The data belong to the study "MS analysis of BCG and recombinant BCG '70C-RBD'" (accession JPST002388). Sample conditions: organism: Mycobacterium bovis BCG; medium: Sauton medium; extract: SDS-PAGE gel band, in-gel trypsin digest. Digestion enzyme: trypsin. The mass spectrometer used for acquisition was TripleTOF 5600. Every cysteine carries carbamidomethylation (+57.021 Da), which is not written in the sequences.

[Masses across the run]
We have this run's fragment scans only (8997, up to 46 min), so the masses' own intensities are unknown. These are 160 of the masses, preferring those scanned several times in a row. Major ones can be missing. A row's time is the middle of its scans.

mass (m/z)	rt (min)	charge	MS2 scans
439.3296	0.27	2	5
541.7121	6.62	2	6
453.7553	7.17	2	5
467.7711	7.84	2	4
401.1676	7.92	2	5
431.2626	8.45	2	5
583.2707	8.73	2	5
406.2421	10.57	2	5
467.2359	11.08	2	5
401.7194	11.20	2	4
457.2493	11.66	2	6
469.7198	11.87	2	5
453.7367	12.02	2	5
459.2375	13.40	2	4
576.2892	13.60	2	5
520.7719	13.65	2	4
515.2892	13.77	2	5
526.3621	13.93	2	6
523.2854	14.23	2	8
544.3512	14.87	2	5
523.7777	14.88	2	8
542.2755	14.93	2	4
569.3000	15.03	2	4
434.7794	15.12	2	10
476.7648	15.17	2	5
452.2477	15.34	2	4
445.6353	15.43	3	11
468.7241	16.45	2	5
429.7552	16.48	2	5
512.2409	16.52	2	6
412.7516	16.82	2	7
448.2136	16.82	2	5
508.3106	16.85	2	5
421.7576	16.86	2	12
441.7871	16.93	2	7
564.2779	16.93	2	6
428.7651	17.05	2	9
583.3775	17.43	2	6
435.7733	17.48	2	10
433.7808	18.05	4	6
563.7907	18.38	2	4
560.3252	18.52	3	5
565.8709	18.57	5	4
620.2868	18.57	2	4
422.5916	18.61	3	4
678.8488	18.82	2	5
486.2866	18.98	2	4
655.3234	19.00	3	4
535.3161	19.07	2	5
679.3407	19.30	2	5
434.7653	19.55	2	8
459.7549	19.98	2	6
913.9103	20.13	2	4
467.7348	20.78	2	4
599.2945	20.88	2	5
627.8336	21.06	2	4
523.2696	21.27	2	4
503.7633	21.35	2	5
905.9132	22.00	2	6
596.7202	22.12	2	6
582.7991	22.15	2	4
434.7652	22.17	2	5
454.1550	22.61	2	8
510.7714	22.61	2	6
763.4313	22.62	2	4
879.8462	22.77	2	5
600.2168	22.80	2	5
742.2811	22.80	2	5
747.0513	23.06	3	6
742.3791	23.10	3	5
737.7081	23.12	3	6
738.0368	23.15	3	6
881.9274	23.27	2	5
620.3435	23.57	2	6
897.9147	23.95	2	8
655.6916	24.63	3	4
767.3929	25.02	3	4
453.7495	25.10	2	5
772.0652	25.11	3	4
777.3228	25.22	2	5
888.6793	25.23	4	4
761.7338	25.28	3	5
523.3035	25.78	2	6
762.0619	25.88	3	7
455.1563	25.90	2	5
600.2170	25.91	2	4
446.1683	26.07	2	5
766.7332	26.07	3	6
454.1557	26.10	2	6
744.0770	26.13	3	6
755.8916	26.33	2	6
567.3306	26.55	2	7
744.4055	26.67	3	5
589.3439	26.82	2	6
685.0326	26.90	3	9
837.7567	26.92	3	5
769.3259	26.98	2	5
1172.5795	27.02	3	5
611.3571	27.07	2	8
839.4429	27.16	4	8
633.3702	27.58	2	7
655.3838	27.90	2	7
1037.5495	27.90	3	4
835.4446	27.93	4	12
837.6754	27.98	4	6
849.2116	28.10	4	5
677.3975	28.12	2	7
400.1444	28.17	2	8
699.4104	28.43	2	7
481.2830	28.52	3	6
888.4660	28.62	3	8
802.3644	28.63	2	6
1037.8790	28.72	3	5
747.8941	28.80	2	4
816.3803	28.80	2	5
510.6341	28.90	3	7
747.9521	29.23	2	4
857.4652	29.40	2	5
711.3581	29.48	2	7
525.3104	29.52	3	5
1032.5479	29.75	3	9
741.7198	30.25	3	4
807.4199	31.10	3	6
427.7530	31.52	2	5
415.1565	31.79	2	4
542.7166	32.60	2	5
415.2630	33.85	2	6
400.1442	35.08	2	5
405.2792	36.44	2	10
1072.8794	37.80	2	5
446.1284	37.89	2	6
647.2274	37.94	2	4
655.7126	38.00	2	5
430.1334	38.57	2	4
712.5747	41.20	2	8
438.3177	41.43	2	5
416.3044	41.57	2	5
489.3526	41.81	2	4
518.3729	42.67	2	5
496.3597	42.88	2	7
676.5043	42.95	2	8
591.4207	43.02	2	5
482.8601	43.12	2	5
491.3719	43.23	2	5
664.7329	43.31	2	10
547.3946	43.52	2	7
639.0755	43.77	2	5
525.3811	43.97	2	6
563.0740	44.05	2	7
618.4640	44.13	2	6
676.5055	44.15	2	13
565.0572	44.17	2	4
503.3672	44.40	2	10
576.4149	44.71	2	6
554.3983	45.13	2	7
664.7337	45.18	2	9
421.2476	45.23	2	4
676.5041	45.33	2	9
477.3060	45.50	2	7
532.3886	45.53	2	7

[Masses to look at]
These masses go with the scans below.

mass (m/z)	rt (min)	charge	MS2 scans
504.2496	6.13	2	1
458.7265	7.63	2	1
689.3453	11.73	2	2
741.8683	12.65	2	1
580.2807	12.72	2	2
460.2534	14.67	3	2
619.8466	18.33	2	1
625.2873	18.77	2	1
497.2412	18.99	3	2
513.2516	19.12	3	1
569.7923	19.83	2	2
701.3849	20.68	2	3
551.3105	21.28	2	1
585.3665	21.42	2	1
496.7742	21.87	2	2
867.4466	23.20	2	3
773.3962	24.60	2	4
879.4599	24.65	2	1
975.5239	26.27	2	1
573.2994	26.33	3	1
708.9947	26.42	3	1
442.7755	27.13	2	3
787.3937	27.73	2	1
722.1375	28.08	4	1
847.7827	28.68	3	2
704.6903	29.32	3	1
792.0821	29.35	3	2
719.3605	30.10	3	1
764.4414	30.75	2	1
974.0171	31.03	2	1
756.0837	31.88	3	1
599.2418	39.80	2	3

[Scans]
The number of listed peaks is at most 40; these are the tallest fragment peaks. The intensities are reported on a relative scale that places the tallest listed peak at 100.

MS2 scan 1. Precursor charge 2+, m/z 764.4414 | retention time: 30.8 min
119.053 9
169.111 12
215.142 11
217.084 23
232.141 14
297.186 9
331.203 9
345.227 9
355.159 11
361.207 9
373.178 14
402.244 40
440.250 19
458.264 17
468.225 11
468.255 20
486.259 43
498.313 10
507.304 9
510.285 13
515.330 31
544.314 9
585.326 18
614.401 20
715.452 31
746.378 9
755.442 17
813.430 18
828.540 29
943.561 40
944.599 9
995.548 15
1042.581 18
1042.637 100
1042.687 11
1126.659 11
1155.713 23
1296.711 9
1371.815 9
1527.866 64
Peak assignments: [(215.142, "int TI"), (217.084, "int DT"), (232.141, "y2"), (345.227, "y3"), (355.159, "b4-H2O"), (373.178, "b4"), (402.244, "y4"), (458.264, "a5"), (486.259, "b5"), (498.313, "y5-NH3"), (515.330, "y5"), (585.326, "b6"), (614.401, "y6"), (715.452, "y7"), (755.442, "p-H2O²⁺"), (813.430, "b8"), (828.540, "y8"), (943.561, "y9"), (995.548, "b10-H2O"), (1042.637, "y10"), (1155.713, "y11")]
Matches:
1. GVDTIVDLTVIGLGR - 0.99

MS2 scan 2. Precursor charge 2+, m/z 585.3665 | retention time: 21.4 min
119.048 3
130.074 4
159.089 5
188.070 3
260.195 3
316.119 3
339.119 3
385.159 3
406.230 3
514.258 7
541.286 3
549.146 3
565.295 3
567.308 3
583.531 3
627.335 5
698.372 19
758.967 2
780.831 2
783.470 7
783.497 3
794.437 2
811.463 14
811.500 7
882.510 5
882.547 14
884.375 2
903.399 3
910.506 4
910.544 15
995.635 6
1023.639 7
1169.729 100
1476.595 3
Peak assignments: [(260.195, "y2"), (406.230, "b7²⁺"), (514.258, "b4"), (627.335, "b5"), (698.372, "b6"), (783.470, "a7"), (794.437, "b7-NH3"), (811.463, "b7"), (882.510, "y8-H2O"), (910.544, "b8"), (1023.639, "b9")]
Matches:
1. LRDELALVIK - 0.99

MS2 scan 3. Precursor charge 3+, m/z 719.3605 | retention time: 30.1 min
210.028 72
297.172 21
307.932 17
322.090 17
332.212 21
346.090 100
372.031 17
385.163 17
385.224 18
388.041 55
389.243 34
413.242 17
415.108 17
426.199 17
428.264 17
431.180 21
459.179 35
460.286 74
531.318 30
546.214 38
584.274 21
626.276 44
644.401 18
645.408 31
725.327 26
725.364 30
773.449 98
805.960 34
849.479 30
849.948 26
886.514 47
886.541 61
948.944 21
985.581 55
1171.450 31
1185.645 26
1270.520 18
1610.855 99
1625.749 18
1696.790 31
Peak assignments: [(346.090, "b3"), (389.243, "y3"), (413.242, "int AEVL"), (426.199, "int PAEQ"), (431.180, "a4"), (459.179, "b4"), (460.286, "y4"), (531.318, "y5"), (546.214, "b5"), (644.401, "y6"), (773.449, "y7"), (886.514, "y8"), (985.581, "y9"), (1270.520, "b12"), (1610.855, "y15"), (1625.749, "b15"), (1696.790, "b16")]
Matches:
1. DDDLSPAEQAEVLELAAELK - 0.99

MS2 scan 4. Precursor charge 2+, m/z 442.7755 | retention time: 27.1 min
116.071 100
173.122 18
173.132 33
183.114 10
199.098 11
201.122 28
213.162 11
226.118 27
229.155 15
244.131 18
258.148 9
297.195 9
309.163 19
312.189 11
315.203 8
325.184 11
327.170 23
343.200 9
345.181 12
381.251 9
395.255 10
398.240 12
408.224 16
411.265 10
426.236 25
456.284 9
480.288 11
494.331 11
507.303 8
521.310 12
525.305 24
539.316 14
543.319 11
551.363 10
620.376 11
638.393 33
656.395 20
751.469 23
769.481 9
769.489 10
Peak assignments: [(116.071, "y1"), (183.114, "b2-H2O"), (201.122, "b2"), (213.162, "int VL"), (226.118, "int VGS-H2O"), (229.155, "y2"), (244.131, "int VGS"), (258.148, "b3"), (327.170, "b4-H2O"), (343.200, "int VGSV"), (345.181, "b4"), (426.236, "b5-H2O"), (525.305, "b6-H2O"), (543.319, "b6"), (638.393, "b7-H2O"), (656.395, "b7"), (751.469, "b8-H2O"), (769.481, "b8")]
Matches:
1. TVGSVVLLP - 0.99

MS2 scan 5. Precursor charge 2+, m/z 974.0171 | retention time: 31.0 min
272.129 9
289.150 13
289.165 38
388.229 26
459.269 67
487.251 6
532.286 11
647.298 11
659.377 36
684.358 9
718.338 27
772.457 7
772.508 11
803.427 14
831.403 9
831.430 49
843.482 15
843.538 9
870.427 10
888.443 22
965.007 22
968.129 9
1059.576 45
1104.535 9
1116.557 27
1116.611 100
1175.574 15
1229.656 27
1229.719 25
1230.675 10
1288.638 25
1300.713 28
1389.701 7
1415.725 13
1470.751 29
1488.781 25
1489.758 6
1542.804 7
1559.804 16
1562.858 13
Peak assignments: [(272.129, "b3"), (289.165, "y3"), (388.229, "y4"), (459.269, "y5"), (532.286, "b5"), (647.298, "b6"), (659.377, "y7"), (718.338, "b7"), (772.457, "y8"), (831.430, "b8"), (870.427, "b9-H2O"), (888.443, "b9"), (965.007, "p-H2O²⁺"), (1059.576, "y11"), (1104.535, "b11"), (1116.611, "y12"), (1175.574, "b12"), (1288.638, "b13"), (1300.713, "y14"), (1389.701, "b14"), (1415.725, "y15"), (1470.751, "b15-H2O"), (1488.781, "b15"), (1559.804, "b16")]
Matches:
1. AAELFDAIGSEAITVAVGGR - 0.99

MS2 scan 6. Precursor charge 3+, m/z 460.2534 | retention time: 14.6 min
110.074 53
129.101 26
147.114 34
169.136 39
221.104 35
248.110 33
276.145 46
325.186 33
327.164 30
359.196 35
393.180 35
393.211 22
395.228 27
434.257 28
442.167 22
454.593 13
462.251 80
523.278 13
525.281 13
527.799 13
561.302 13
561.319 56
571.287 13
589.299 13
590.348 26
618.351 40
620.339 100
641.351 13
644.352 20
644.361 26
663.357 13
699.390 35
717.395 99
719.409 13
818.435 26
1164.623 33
Peak assignments: [(110.074, "imm(H)"), (129.101, "y1-H2O"), (147.114, "y1"), (169.136, "a2"), (325.186, "b3"), (327.164, "int PQT"), (359.196, "y6²⁺"), (395.228, "y3"), (462.251, "b4"), (523.278, "y4"), (561.319, "b5"), (571.287, "int PPQTF"), (620.339, "y5"), (641.351, "y11²⁺"), (644.352, "b6-H2O"), (699.390, "y6-H2O"), (717.395, "y6"), (818.435, "y7"), (1164.623, "y10-H2O")]
Matches:
1. PVQHVTPPQTFK - 0.99

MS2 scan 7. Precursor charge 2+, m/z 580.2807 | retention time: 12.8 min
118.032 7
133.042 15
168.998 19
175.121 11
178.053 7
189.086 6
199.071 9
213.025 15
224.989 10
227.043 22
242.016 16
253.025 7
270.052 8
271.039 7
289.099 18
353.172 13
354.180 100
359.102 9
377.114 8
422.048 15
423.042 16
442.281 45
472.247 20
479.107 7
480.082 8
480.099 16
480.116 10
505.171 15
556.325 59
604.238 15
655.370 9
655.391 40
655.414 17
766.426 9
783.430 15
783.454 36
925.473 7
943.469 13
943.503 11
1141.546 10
Peak assignments: [(133.042, "imm(C(cam))"), (175.121, "y1"), (189.086, "a2"), (199.071, "b2-H2O"), (289.099, "int CQ"), (359.102, "b3-H2O"), (377.114, "b3"), (442.281, "y4"), (472.247, "y8²⁺"), (505.171, "b4"), (556.325, "y5"), (604.238, "b5"), (655.391, "y6"), (766.426, "y7-NH3"), (783.454, "y7"), (943.469, "y8")]
Matches:
1. DTCQVNPAVR - 0.99

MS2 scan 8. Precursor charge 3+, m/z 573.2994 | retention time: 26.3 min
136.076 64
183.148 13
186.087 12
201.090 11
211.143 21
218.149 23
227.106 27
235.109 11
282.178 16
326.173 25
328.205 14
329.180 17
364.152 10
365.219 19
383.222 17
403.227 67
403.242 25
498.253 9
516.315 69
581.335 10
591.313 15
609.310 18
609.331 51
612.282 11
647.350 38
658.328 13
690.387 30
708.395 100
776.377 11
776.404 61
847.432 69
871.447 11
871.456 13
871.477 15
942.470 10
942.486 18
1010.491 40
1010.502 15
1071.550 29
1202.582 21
Peak assignments: [(136.076, "imm(Y)"), (183.148, "a2"), (186.087, "int GQ"), (211.143, "b2"), (218.149, "y2"), (235.109, "int YA"), (282.178, "b3"), (326.173, "int PEV"), (329.180, "y3-NH3"), (364.152, "int YAE"), (365.219, "b4-H2O"), (383.222, "b4"), (403.227, "y4"), (516.315, "y5"), (591.313, "b6-H2O"), (609.331, "b6"), (647.350, "y6"), (690.387, "b7-H2O"), (708.395, "b7"), (776.404, "y7"), (847.432, "y8"), (871.456, "b8"), (942.486, "b9"), (1010.502, "y9"), (1071.550, "b10"), (1202.582, "b11")]
Matches:
1. PIATPEVYAEMLGQAK - 0.99

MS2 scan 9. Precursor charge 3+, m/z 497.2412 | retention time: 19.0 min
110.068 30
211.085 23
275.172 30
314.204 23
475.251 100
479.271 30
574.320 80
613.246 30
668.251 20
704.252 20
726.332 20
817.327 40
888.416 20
Peak assignments: [(275.172, "y3"), (475.251, "y5"), (574.320, "y6"), (817.327, "b7")]
Matches:
1. GDSHFICVVAEGAK - 0.90

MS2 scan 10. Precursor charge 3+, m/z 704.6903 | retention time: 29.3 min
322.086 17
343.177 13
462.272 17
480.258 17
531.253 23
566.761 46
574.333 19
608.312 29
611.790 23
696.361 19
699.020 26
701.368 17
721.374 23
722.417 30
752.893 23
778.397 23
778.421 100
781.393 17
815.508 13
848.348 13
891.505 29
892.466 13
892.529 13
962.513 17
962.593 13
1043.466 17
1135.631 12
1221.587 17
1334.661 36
Peak assignments: [(480.258, "y4"), (608.312, "y6"), (699.020, "p-NH3³⁺"), (778.421, "y8"), (891.505, "y9"), (1221.587, "b12"), (1334.661, "b13")]
Matches:
1. M[+15.9949]TLTDGTELTAALGIGAFADK - 0.90

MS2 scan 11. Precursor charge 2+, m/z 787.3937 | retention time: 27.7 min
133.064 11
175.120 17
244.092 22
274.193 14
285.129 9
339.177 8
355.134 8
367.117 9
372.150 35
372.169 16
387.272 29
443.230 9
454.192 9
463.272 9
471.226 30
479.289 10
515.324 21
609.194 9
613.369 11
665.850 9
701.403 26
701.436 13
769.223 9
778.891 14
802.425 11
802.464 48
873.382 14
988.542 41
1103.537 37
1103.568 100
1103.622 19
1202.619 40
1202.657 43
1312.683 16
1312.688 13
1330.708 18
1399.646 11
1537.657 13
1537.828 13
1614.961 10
Peak assignments: [(175.120, "y1"), (244.092, "b2"), (372.150, "b3"), (387.272, "y3"), (454.192, "b4-NH3"), (471.226, "b4"), (515.324, "y4"), (665.850, "y10²⁺"), (701.403, "y5"), (778.891, "p-NH3²⁺"), (802.464, "y6"), (873.382, "b7"), (988.542, "y7"), (1103.568, "y8"), (1202.619, "y9"), (1312.683, "y10-H2O"), (1330.708, "y10"), (1399.646, "b11")]
Matches:
1. DQQVDWTWQLVR - 0.99

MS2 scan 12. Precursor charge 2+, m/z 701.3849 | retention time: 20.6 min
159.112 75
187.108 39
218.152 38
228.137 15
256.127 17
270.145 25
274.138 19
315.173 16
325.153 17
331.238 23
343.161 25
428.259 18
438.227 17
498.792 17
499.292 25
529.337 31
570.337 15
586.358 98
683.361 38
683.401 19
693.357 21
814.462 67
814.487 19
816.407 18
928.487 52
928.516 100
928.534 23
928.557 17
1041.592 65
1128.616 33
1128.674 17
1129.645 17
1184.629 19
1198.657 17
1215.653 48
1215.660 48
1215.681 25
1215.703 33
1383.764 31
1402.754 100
Peak assignments: [(159.112, "a2"), (187.108, "b2"), (218.152, "y2"), (228.137, "int LN"), (256.127, "b3-H2O"), (274.138, "b3"), (331.238, "y3"), (343.161, "b4-H2O"), (529.337, "y5"), (586.358, "y6"), (683.361, "b7-H2O"), (814.462, "y8"), (816.407, "b8"), (928.516, "y9"), (1041.592, "y10"), (1128.616, "y11"), (1184.629, "b12"), (1215.660, "y12")]
Matches:
1. SVSSLNLDGPTLAK - 0.99

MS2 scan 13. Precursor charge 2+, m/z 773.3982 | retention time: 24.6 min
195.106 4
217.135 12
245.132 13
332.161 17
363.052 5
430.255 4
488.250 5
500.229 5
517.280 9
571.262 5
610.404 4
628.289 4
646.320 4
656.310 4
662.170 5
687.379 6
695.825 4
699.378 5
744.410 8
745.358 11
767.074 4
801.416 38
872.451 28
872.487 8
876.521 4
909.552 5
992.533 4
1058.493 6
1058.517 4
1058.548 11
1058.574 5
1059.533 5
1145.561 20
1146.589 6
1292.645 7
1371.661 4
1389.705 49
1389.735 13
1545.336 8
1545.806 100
Peak assignments: [(332.161, "int PFS"), (488.250, "b5"), (517.280, "y5"), (656.310, "b6-H2O"), (687.379, "y7"), (744.410, "y8"), (745.358, "b7"), (801.416, "y9"), (872.451, "y10"), (1058.548, "y11"), (1145.561, "y12"), (1292.645, "y13"), (1371.661, "b15"), (1389.705, "y14")]
Matches:
1. GVPFSWAGGGISGPTR - 0.99

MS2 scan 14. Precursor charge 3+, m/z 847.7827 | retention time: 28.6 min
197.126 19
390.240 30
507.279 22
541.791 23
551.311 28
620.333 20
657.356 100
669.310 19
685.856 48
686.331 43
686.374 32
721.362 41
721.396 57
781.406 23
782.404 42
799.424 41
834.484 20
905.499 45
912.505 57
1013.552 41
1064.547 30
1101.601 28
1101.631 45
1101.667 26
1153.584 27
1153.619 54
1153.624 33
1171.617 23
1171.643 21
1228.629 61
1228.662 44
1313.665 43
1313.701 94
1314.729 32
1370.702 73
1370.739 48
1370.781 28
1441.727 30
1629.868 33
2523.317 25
Peak assignments: [(390.240, "y4"), (551.311, "y11²⁺"), (620.333, "y6"), (657.356, "y13²⁺"), (669.310, "b6-NH3"), (685.856, "y14²⁺"), (686.331, "b6"), (721.362, "y7"), (781.406, "b7-H2O"), (799.424, "b7"), (905.499, "y9"), (912.505, "b8"), (1013.552, "b9"), (1101.601, "y11"), (1153.619, "b11-H2O"), (1171.617, "b11"), (1228.629, "b12"), (1313.701, "y13"), (1370.702, "y14"), (1441.727, "y15")]
Matches:
1. QLNMAQIITSAGPDPVAITTESVGK - 0.99

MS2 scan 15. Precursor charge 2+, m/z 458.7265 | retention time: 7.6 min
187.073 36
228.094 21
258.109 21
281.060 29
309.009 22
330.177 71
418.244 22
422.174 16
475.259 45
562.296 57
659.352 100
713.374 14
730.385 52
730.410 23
Peak assignments: [(187.073, "b2"), (258.109, "b3"), (330.177, "y7²⁺"), (418.244, "y4"), (475.259, "y5"), (562.296, "y6"), (659.352, "y7"), (730.385, "y8")]
Matches:
1. ADAPSGTAAR - 0.99

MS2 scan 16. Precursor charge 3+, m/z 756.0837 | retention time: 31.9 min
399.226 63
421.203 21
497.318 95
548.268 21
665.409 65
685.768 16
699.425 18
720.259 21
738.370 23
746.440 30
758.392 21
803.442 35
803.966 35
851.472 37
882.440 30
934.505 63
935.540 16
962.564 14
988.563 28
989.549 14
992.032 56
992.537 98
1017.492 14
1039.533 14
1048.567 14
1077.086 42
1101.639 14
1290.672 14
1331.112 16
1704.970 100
Peak assignments: [(399.226, "b4"), (421.203, "int HWP"), (497.318, "y5"), (665.409, "y7"), (758.392, "b7-H2O"), (803.442, "y14²⁺"), (851.472, "y8"), (934.505, "y16²⁺"), (988.563, "y9"), (992.032, "y17²⁺"), (992.537, "y17²⁺ isotope"), (1048.567, "y18²⁺"), (1077.086, "y19²⁺"), (1101.639, "y10"), (1704.970, "y15")]
Matches:
1. LGLDYVDLYLIHWPAPPVGK - 0.99

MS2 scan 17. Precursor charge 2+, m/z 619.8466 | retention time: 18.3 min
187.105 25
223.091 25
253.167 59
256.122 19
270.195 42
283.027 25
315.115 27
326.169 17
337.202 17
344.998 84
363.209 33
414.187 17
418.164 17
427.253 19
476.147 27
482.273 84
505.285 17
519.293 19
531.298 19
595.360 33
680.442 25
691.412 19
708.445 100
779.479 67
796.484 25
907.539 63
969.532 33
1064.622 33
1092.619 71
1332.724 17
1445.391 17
Peak assignments: [(253.167, "b2-NH3"), (270.195, "b2"), (326.169, "int PDI"), (482.273, "b4"), (595.360, "b5"), (691.412, "b6-NH3"), (708.445, "b6"), (779.479, "b7"), (907.539, "b8"), (1064.622, "a10"), (1092.619, "b10")]
Matches:
1. LRPDILAQGQQ - 0.99

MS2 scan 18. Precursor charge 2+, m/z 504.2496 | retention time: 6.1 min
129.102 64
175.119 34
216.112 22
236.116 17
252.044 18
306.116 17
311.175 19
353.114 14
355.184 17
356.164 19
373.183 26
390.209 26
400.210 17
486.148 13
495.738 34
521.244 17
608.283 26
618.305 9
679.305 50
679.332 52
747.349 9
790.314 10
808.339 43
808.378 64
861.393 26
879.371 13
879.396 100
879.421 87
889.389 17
Peak assignments: [(175.119, "y1"), (311.175, "b3-H2O"), (373.183, "y3-NH3"), (390.209, "y3"), (495.738, "p-NH3²⁺"), (521.244, "y4"), (608.283, "y5"), (861.393, "y8-H2O"), (879.396, "y8")]
Matches:
1. KAEASMSQR - 0.99

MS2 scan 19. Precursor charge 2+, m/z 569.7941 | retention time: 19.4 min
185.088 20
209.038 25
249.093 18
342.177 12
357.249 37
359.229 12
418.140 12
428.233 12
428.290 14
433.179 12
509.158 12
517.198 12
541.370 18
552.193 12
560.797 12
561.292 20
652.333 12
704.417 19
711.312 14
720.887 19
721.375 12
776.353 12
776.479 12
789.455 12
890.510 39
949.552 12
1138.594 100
Peak assignments: [(249.093, "b2"), (357.249, "y3"), (428.290, "y4"), (541.370, "y5"), (560.797, "p-H2O²⁺"), (561.292, "p-NH3²⁺"), (711.312, "b6"), (890.510, "y8"), (1138.594, "p")]
Matches:
1. M[+15.9949]TDAYLAPLK - 0.90

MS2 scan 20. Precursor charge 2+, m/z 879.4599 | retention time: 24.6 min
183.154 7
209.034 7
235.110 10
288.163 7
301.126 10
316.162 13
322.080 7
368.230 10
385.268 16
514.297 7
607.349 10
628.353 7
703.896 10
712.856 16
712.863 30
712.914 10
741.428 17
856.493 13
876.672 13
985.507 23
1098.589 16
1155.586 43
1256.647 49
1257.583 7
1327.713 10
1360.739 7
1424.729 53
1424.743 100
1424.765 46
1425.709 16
Peak assignments: [(235.110, "b2"), (316.162, "b3-H2O"), (368.230, "y3-NH3"), (514.297, "y4"), (628.353, "y5"), (712.863, "y13²⁺"), (741.428, "y6"), (985.507, "y8"), (1098.589, "y9"), (1155.586, "y10"), (1256.647, "y11"), (1424.743, "y13")]
Matches:
1. FSVPATGIEDLNEPIR - 0.99

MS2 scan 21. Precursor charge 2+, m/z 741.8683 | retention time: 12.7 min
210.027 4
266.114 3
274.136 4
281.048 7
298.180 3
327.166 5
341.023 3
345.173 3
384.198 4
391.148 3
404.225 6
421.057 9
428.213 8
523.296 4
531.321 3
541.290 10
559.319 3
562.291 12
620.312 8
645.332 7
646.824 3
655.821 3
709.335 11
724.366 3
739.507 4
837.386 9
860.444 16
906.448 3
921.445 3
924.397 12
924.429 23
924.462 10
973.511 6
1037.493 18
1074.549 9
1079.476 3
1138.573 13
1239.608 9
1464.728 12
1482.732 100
Peak assignments: [(327.166, "b4-H2O"), (345.173, "b4"), (404.225, "y4"), (428.213, "b5-H2O"), (531.321, "a6"), (541.290, "b6-H2O"), (559.319, "b6"), (562.291, "y6"), (620.312, "y12²⁺"), (645.332, "y7-CH4SO"), (646.824, "y13-H2O²⁺"), (655.821, "y13²⁺"), (709.335, "y7"), (837.386, "y8"), (921.445, "b9"), (924.429, "y9"), (973.511, "y10-CH4SO"), (1037.493, "y10"), (1138.573, "y11"), (1239.608, "y12"), (1482.732, "p")]
Matches:
1. ATATTISQM[+15.9949]SASAAR - 0.99

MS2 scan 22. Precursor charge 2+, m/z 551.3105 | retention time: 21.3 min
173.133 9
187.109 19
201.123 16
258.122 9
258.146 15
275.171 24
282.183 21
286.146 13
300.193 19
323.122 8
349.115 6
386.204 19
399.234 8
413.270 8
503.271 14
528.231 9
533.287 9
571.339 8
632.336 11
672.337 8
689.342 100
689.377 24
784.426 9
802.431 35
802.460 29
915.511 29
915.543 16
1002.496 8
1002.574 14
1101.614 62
Peak assignments: [(187.109, "b2"), (201.123, "int SL"), (258.146, "y2-NH3"), (275.171, "y2"), (282.183, "b3-H2O"), (300.193, "b3"), (386.204, "y3-H2O"), (413.270, "b4"), (632.336, "y5"), (689.342, "y6"), (784.426, "y7-H2O"), (802.431, "y7"), (915.511, "y8"), (1101.614, "p")]
Matches:
1. VSLLGEVEQK - 0.99

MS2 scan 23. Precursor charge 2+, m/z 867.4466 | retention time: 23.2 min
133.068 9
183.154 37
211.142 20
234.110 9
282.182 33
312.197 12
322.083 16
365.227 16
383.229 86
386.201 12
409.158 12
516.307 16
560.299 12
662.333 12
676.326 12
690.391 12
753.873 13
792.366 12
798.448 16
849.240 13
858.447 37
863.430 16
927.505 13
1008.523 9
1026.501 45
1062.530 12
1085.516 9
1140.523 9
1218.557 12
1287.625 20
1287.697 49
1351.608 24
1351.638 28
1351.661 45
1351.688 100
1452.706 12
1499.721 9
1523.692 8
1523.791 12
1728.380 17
Compared with scan 8, this peptide measures about 16.00 Da heavier. The peaks in common include that scan's b2, b3, b4 and y5. Shifted by that mass: that scan's b11 to 1218.557, y8 to 863.430, y9 to 1026.501.
Peak assignments: [(211.142, "b2"), (282.182, "b3"), (383.229, "b4"), (386.201, "y4-NH3"), (516.307, "y5"), (676.326, "y12²⁺"), (690.391, "b7-H2O"), (753.873, "y14-NH3²⁺"), (858.447, "p-H2O²⁺"), (863.430, "y8"), (1026.501, "y9"), (1218.557, "b11"), (1351.661, "y12"), (1452.706, "y13"), (1499.721, "b14-NH3")]
Matches:
1. PIATPEVYAEM[+15.9949]LGQAK - 0.90

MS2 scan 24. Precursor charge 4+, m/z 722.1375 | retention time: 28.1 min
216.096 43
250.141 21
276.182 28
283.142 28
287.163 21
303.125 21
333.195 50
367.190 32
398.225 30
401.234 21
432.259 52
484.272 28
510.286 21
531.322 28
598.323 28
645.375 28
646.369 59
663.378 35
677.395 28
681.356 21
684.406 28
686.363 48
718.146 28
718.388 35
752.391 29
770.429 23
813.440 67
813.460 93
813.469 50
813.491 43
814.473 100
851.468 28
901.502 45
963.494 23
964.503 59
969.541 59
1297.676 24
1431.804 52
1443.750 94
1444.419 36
Peak assignments: -
Matches: unknown

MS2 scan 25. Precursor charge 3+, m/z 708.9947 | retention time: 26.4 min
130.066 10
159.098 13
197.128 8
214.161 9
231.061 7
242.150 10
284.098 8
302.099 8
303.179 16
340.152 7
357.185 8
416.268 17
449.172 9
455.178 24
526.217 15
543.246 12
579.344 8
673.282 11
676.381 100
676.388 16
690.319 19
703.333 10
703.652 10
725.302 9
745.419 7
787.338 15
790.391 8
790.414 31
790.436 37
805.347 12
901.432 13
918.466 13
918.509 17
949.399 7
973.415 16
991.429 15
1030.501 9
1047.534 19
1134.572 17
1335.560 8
Peak assignments: [(214.161, "a2"), (231.061, "int DD"), (242.150, "b2"), (302.099, "int DDA"), (303.179, "y2"), (340.152, "b3-NH3"), (357.185, "b3"), (416.268, "y3"), (449.172, "int DDAF"), (455.178, "b4-NH3"), (526.217, "b5-NH3"), (543.246, "b5"), (673.282, "b6-NH3"), (676.381, "y5"), (690.319, "b6"), (703.333, "p-NH3³⁺"), (787.338, "b7-H2O"), (790.414, "y6"), (805.347, "b7"), (918.466, "y7"), (973.415, "b8-H2O"), (991.429, "b8"), (1030.501, "y8-NH3"), (1047.534, "y8"), (1134.572, "y9"), (1335.560, "b11")]
Matches:
1. QIDDAFDWSEQNPYLQR - 0.99

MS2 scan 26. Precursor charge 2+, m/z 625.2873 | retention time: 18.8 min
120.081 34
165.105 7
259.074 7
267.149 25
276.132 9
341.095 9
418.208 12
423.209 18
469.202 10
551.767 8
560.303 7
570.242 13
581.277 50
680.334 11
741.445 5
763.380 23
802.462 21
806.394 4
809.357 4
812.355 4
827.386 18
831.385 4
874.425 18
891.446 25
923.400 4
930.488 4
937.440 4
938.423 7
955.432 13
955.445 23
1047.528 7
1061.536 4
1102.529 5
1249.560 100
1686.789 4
Peak assignments: [(120.081, "imm(F)"), (267.149, "a2"), (418.208, "y3"), (423.209, "b3"), (551.767, "y8²⁺"), (570.242, "b4"), (581.277, "y4"), (680.334, "y5"), (763.380, "y6-CH4SO"), (809.357, "y6-H2O"), (827.386, "y6"), (937.440, "y7-H2O"), (938.423, "y7-NH3"), (955.432, "y7")]
Matches:
1. FFQM[+15.9949]VYNER - 0.99

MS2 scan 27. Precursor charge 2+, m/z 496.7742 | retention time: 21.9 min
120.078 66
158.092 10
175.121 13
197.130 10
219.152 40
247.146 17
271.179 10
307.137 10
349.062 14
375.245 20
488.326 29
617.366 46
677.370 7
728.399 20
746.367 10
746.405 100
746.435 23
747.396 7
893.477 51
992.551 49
Peak assignments: [(120.078, "imm(F)"), (158.092, "y1-NH3"), (175.121, "y1"), (219.152, "a2"), (247.146, "b2"), (271.179, "y2-NH3"), (375.245, "y3"), (488.326, "y4"), (617.366, "y5"), (728.399, "y6-H2O"), (746.405, "y6"), (893.477, "y7"), (992.551, "p")]
Matches:
1. VFEELSLR - 0.99

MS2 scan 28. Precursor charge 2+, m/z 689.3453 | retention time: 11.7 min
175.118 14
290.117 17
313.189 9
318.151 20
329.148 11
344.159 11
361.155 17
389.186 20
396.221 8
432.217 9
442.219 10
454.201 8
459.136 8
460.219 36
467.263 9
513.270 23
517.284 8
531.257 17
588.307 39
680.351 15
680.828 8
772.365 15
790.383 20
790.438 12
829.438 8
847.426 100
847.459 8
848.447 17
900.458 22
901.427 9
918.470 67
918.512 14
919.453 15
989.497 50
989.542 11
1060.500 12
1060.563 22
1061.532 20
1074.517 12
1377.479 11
Peak assignments: [(175.118, "y1"), (290.117, "int AM[+15.9949]A"), (318.151, "b3"), (361.155, "int AM[+15.9949]AA"), (389.186, "b4"), (396.221, "b5-CH4SO"), (442.219, "b5-H2O"), (460.219, "b5"), (531.257, "b6"), (588.307, "y5"), (680.828, "p-NH3²⁺"), (772.365, "b9-H2O"), (790.383, "b9"), (847.426, "y8"), (900.458, "y9-H2O"), (901.427, "y9-NH3"), (918.470, "y9"), (989.497, "y10"), (1074.517, "b12")]
Matches:
1. VAM[+15.9949]AAAGTTANVER - 0.99

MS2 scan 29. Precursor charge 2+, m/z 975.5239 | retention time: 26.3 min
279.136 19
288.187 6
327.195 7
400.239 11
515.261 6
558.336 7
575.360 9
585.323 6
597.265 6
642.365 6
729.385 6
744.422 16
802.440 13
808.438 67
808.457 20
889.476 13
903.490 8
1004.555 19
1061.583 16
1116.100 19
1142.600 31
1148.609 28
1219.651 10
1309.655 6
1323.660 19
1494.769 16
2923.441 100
Peak assignments: [(515.261, "y4"), (642.365, "b7-H2O"), (802.440, "b9"), (808.438, "y7"), (889.476, "b10"), (1004.555, "y9"), (1061.583, "y10"), (1142.600, "b13"), (1148.609, "y11"), (1219.651, "y12"), (1494.769, "y15")]
Matches:
1. GTLALFGAASGPVPPVDPQR - 0.90

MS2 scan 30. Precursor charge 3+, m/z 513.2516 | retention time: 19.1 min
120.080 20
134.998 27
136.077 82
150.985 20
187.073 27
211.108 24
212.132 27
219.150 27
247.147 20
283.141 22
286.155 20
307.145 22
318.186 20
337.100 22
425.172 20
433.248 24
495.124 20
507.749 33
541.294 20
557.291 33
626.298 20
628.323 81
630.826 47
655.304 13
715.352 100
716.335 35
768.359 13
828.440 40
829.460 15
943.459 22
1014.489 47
Peak assignments: [(120.080, "imm(F)"), (136.077, "imm(Y)"), (187.073, "int AD"), (219.150, "int FV-CO"), (247.147, "int FV"), (318.186, "int FVA"), (507.749, "y10²⁺"), (541.294, "y5"), (557.291, "y11²⁺"), (628.323, "y6"), (630.826, "y12²⁺"), (715.352, "y7"), (828.440, "y8"), (943.459, "y9"), (1014.489, "y10")]
Matches:
1. GGYFVADLSSGHTAR - 0.99

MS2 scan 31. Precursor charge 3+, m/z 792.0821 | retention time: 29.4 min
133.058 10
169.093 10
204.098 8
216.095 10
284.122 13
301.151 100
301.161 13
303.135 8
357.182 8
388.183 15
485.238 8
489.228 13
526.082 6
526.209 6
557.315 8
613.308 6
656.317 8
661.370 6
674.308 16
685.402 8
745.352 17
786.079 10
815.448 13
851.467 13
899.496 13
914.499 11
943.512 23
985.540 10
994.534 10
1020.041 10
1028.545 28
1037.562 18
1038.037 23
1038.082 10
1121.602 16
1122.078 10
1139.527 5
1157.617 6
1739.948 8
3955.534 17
Peak assignments: [(204.098, "y2"), (216.095, "b2"), (284.122, "y3-NH3"), (301.151, "y3"), (303.135, "b3"), (388.183, "y4"), (485.238, "b5-H2O"), (489.228, "y5"), (613.308, "y12-H2O²⁺"), (674.308, "y7"), (745.352, "y8"), (786.079, "p-H2O³⁺"), (815.448, "b15²⁺"), (899.496, "b9-H2O"), (943.512, "b18²⁺"), (1028.545, "b20-H2O²⁺"), (1037.562, "b20²⁺"), (1121.602, "b22²⁺"), (1739.948, "b17-H2O")]
Matches:
1. TNSSLLTSILTYHVVAGQTSPAN - 0.90

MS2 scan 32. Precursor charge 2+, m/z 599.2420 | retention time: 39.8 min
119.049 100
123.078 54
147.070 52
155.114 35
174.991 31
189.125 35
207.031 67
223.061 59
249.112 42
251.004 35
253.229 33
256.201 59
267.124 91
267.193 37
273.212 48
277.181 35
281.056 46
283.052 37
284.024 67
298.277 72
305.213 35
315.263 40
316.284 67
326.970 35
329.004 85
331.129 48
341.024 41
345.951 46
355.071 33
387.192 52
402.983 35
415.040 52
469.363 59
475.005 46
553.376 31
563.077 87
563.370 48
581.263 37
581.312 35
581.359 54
Peak assignments: -
Matches: not identified

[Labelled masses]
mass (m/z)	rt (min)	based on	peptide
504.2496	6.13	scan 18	KAEASMSQR
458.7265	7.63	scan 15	ADAPSGTAAR
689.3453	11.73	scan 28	VAM[+15.9949]AAAGTTANVER
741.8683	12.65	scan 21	ATATTISQM[+15.9949]SASAAR
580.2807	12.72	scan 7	DTCQVNPAVR
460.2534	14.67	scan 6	PVQHVTPPQTFK
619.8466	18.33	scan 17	LRPDILAQGQQ
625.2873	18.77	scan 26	FFQM[+15.9949]VYNER
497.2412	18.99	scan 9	GDSHFICVVAEGAK
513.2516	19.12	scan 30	GGYFVADLSSGHTAR
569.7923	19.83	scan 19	M[+15.9949]TDAYLAPLK
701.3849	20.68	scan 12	SVSSLNLDGPTLAK
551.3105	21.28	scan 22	VSLLGEVEQK
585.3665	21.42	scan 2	LRDELALVIK
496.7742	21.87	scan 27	VFEELSLR
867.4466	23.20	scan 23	PIATPEVYAEM[+15.9949]LGQAK
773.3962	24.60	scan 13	GVPFSWAGGGISGPTR
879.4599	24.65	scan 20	FSVPATGIEDLNEPIR
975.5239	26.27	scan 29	GTLALFGAASGPVPPVDPQR
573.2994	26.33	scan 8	PIATPEVYAEMLGQAK
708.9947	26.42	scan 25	QIDDAFDWSEQNPYLQR
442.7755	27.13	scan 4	TVGSVVLLP
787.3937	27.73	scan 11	DQQVDWTWQLVR
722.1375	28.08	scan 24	unassigned
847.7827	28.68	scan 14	QLNMAQIITSAGPDPVAITTESVGK
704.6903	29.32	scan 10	M[+15.9949]TLTDGTELTAALGIGAFADK
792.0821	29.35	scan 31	TNSSLLTSILTYHVVAGQTSPAN
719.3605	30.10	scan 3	DDDLSPAEQAEVLELAAELK
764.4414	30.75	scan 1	GVDTIVDLTVIGLGR
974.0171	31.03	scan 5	AAELFDAIGSEAITVAVGGR
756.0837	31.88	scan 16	LGLDYVDLYLIHWPAPPVGK
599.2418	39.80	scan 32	unassigned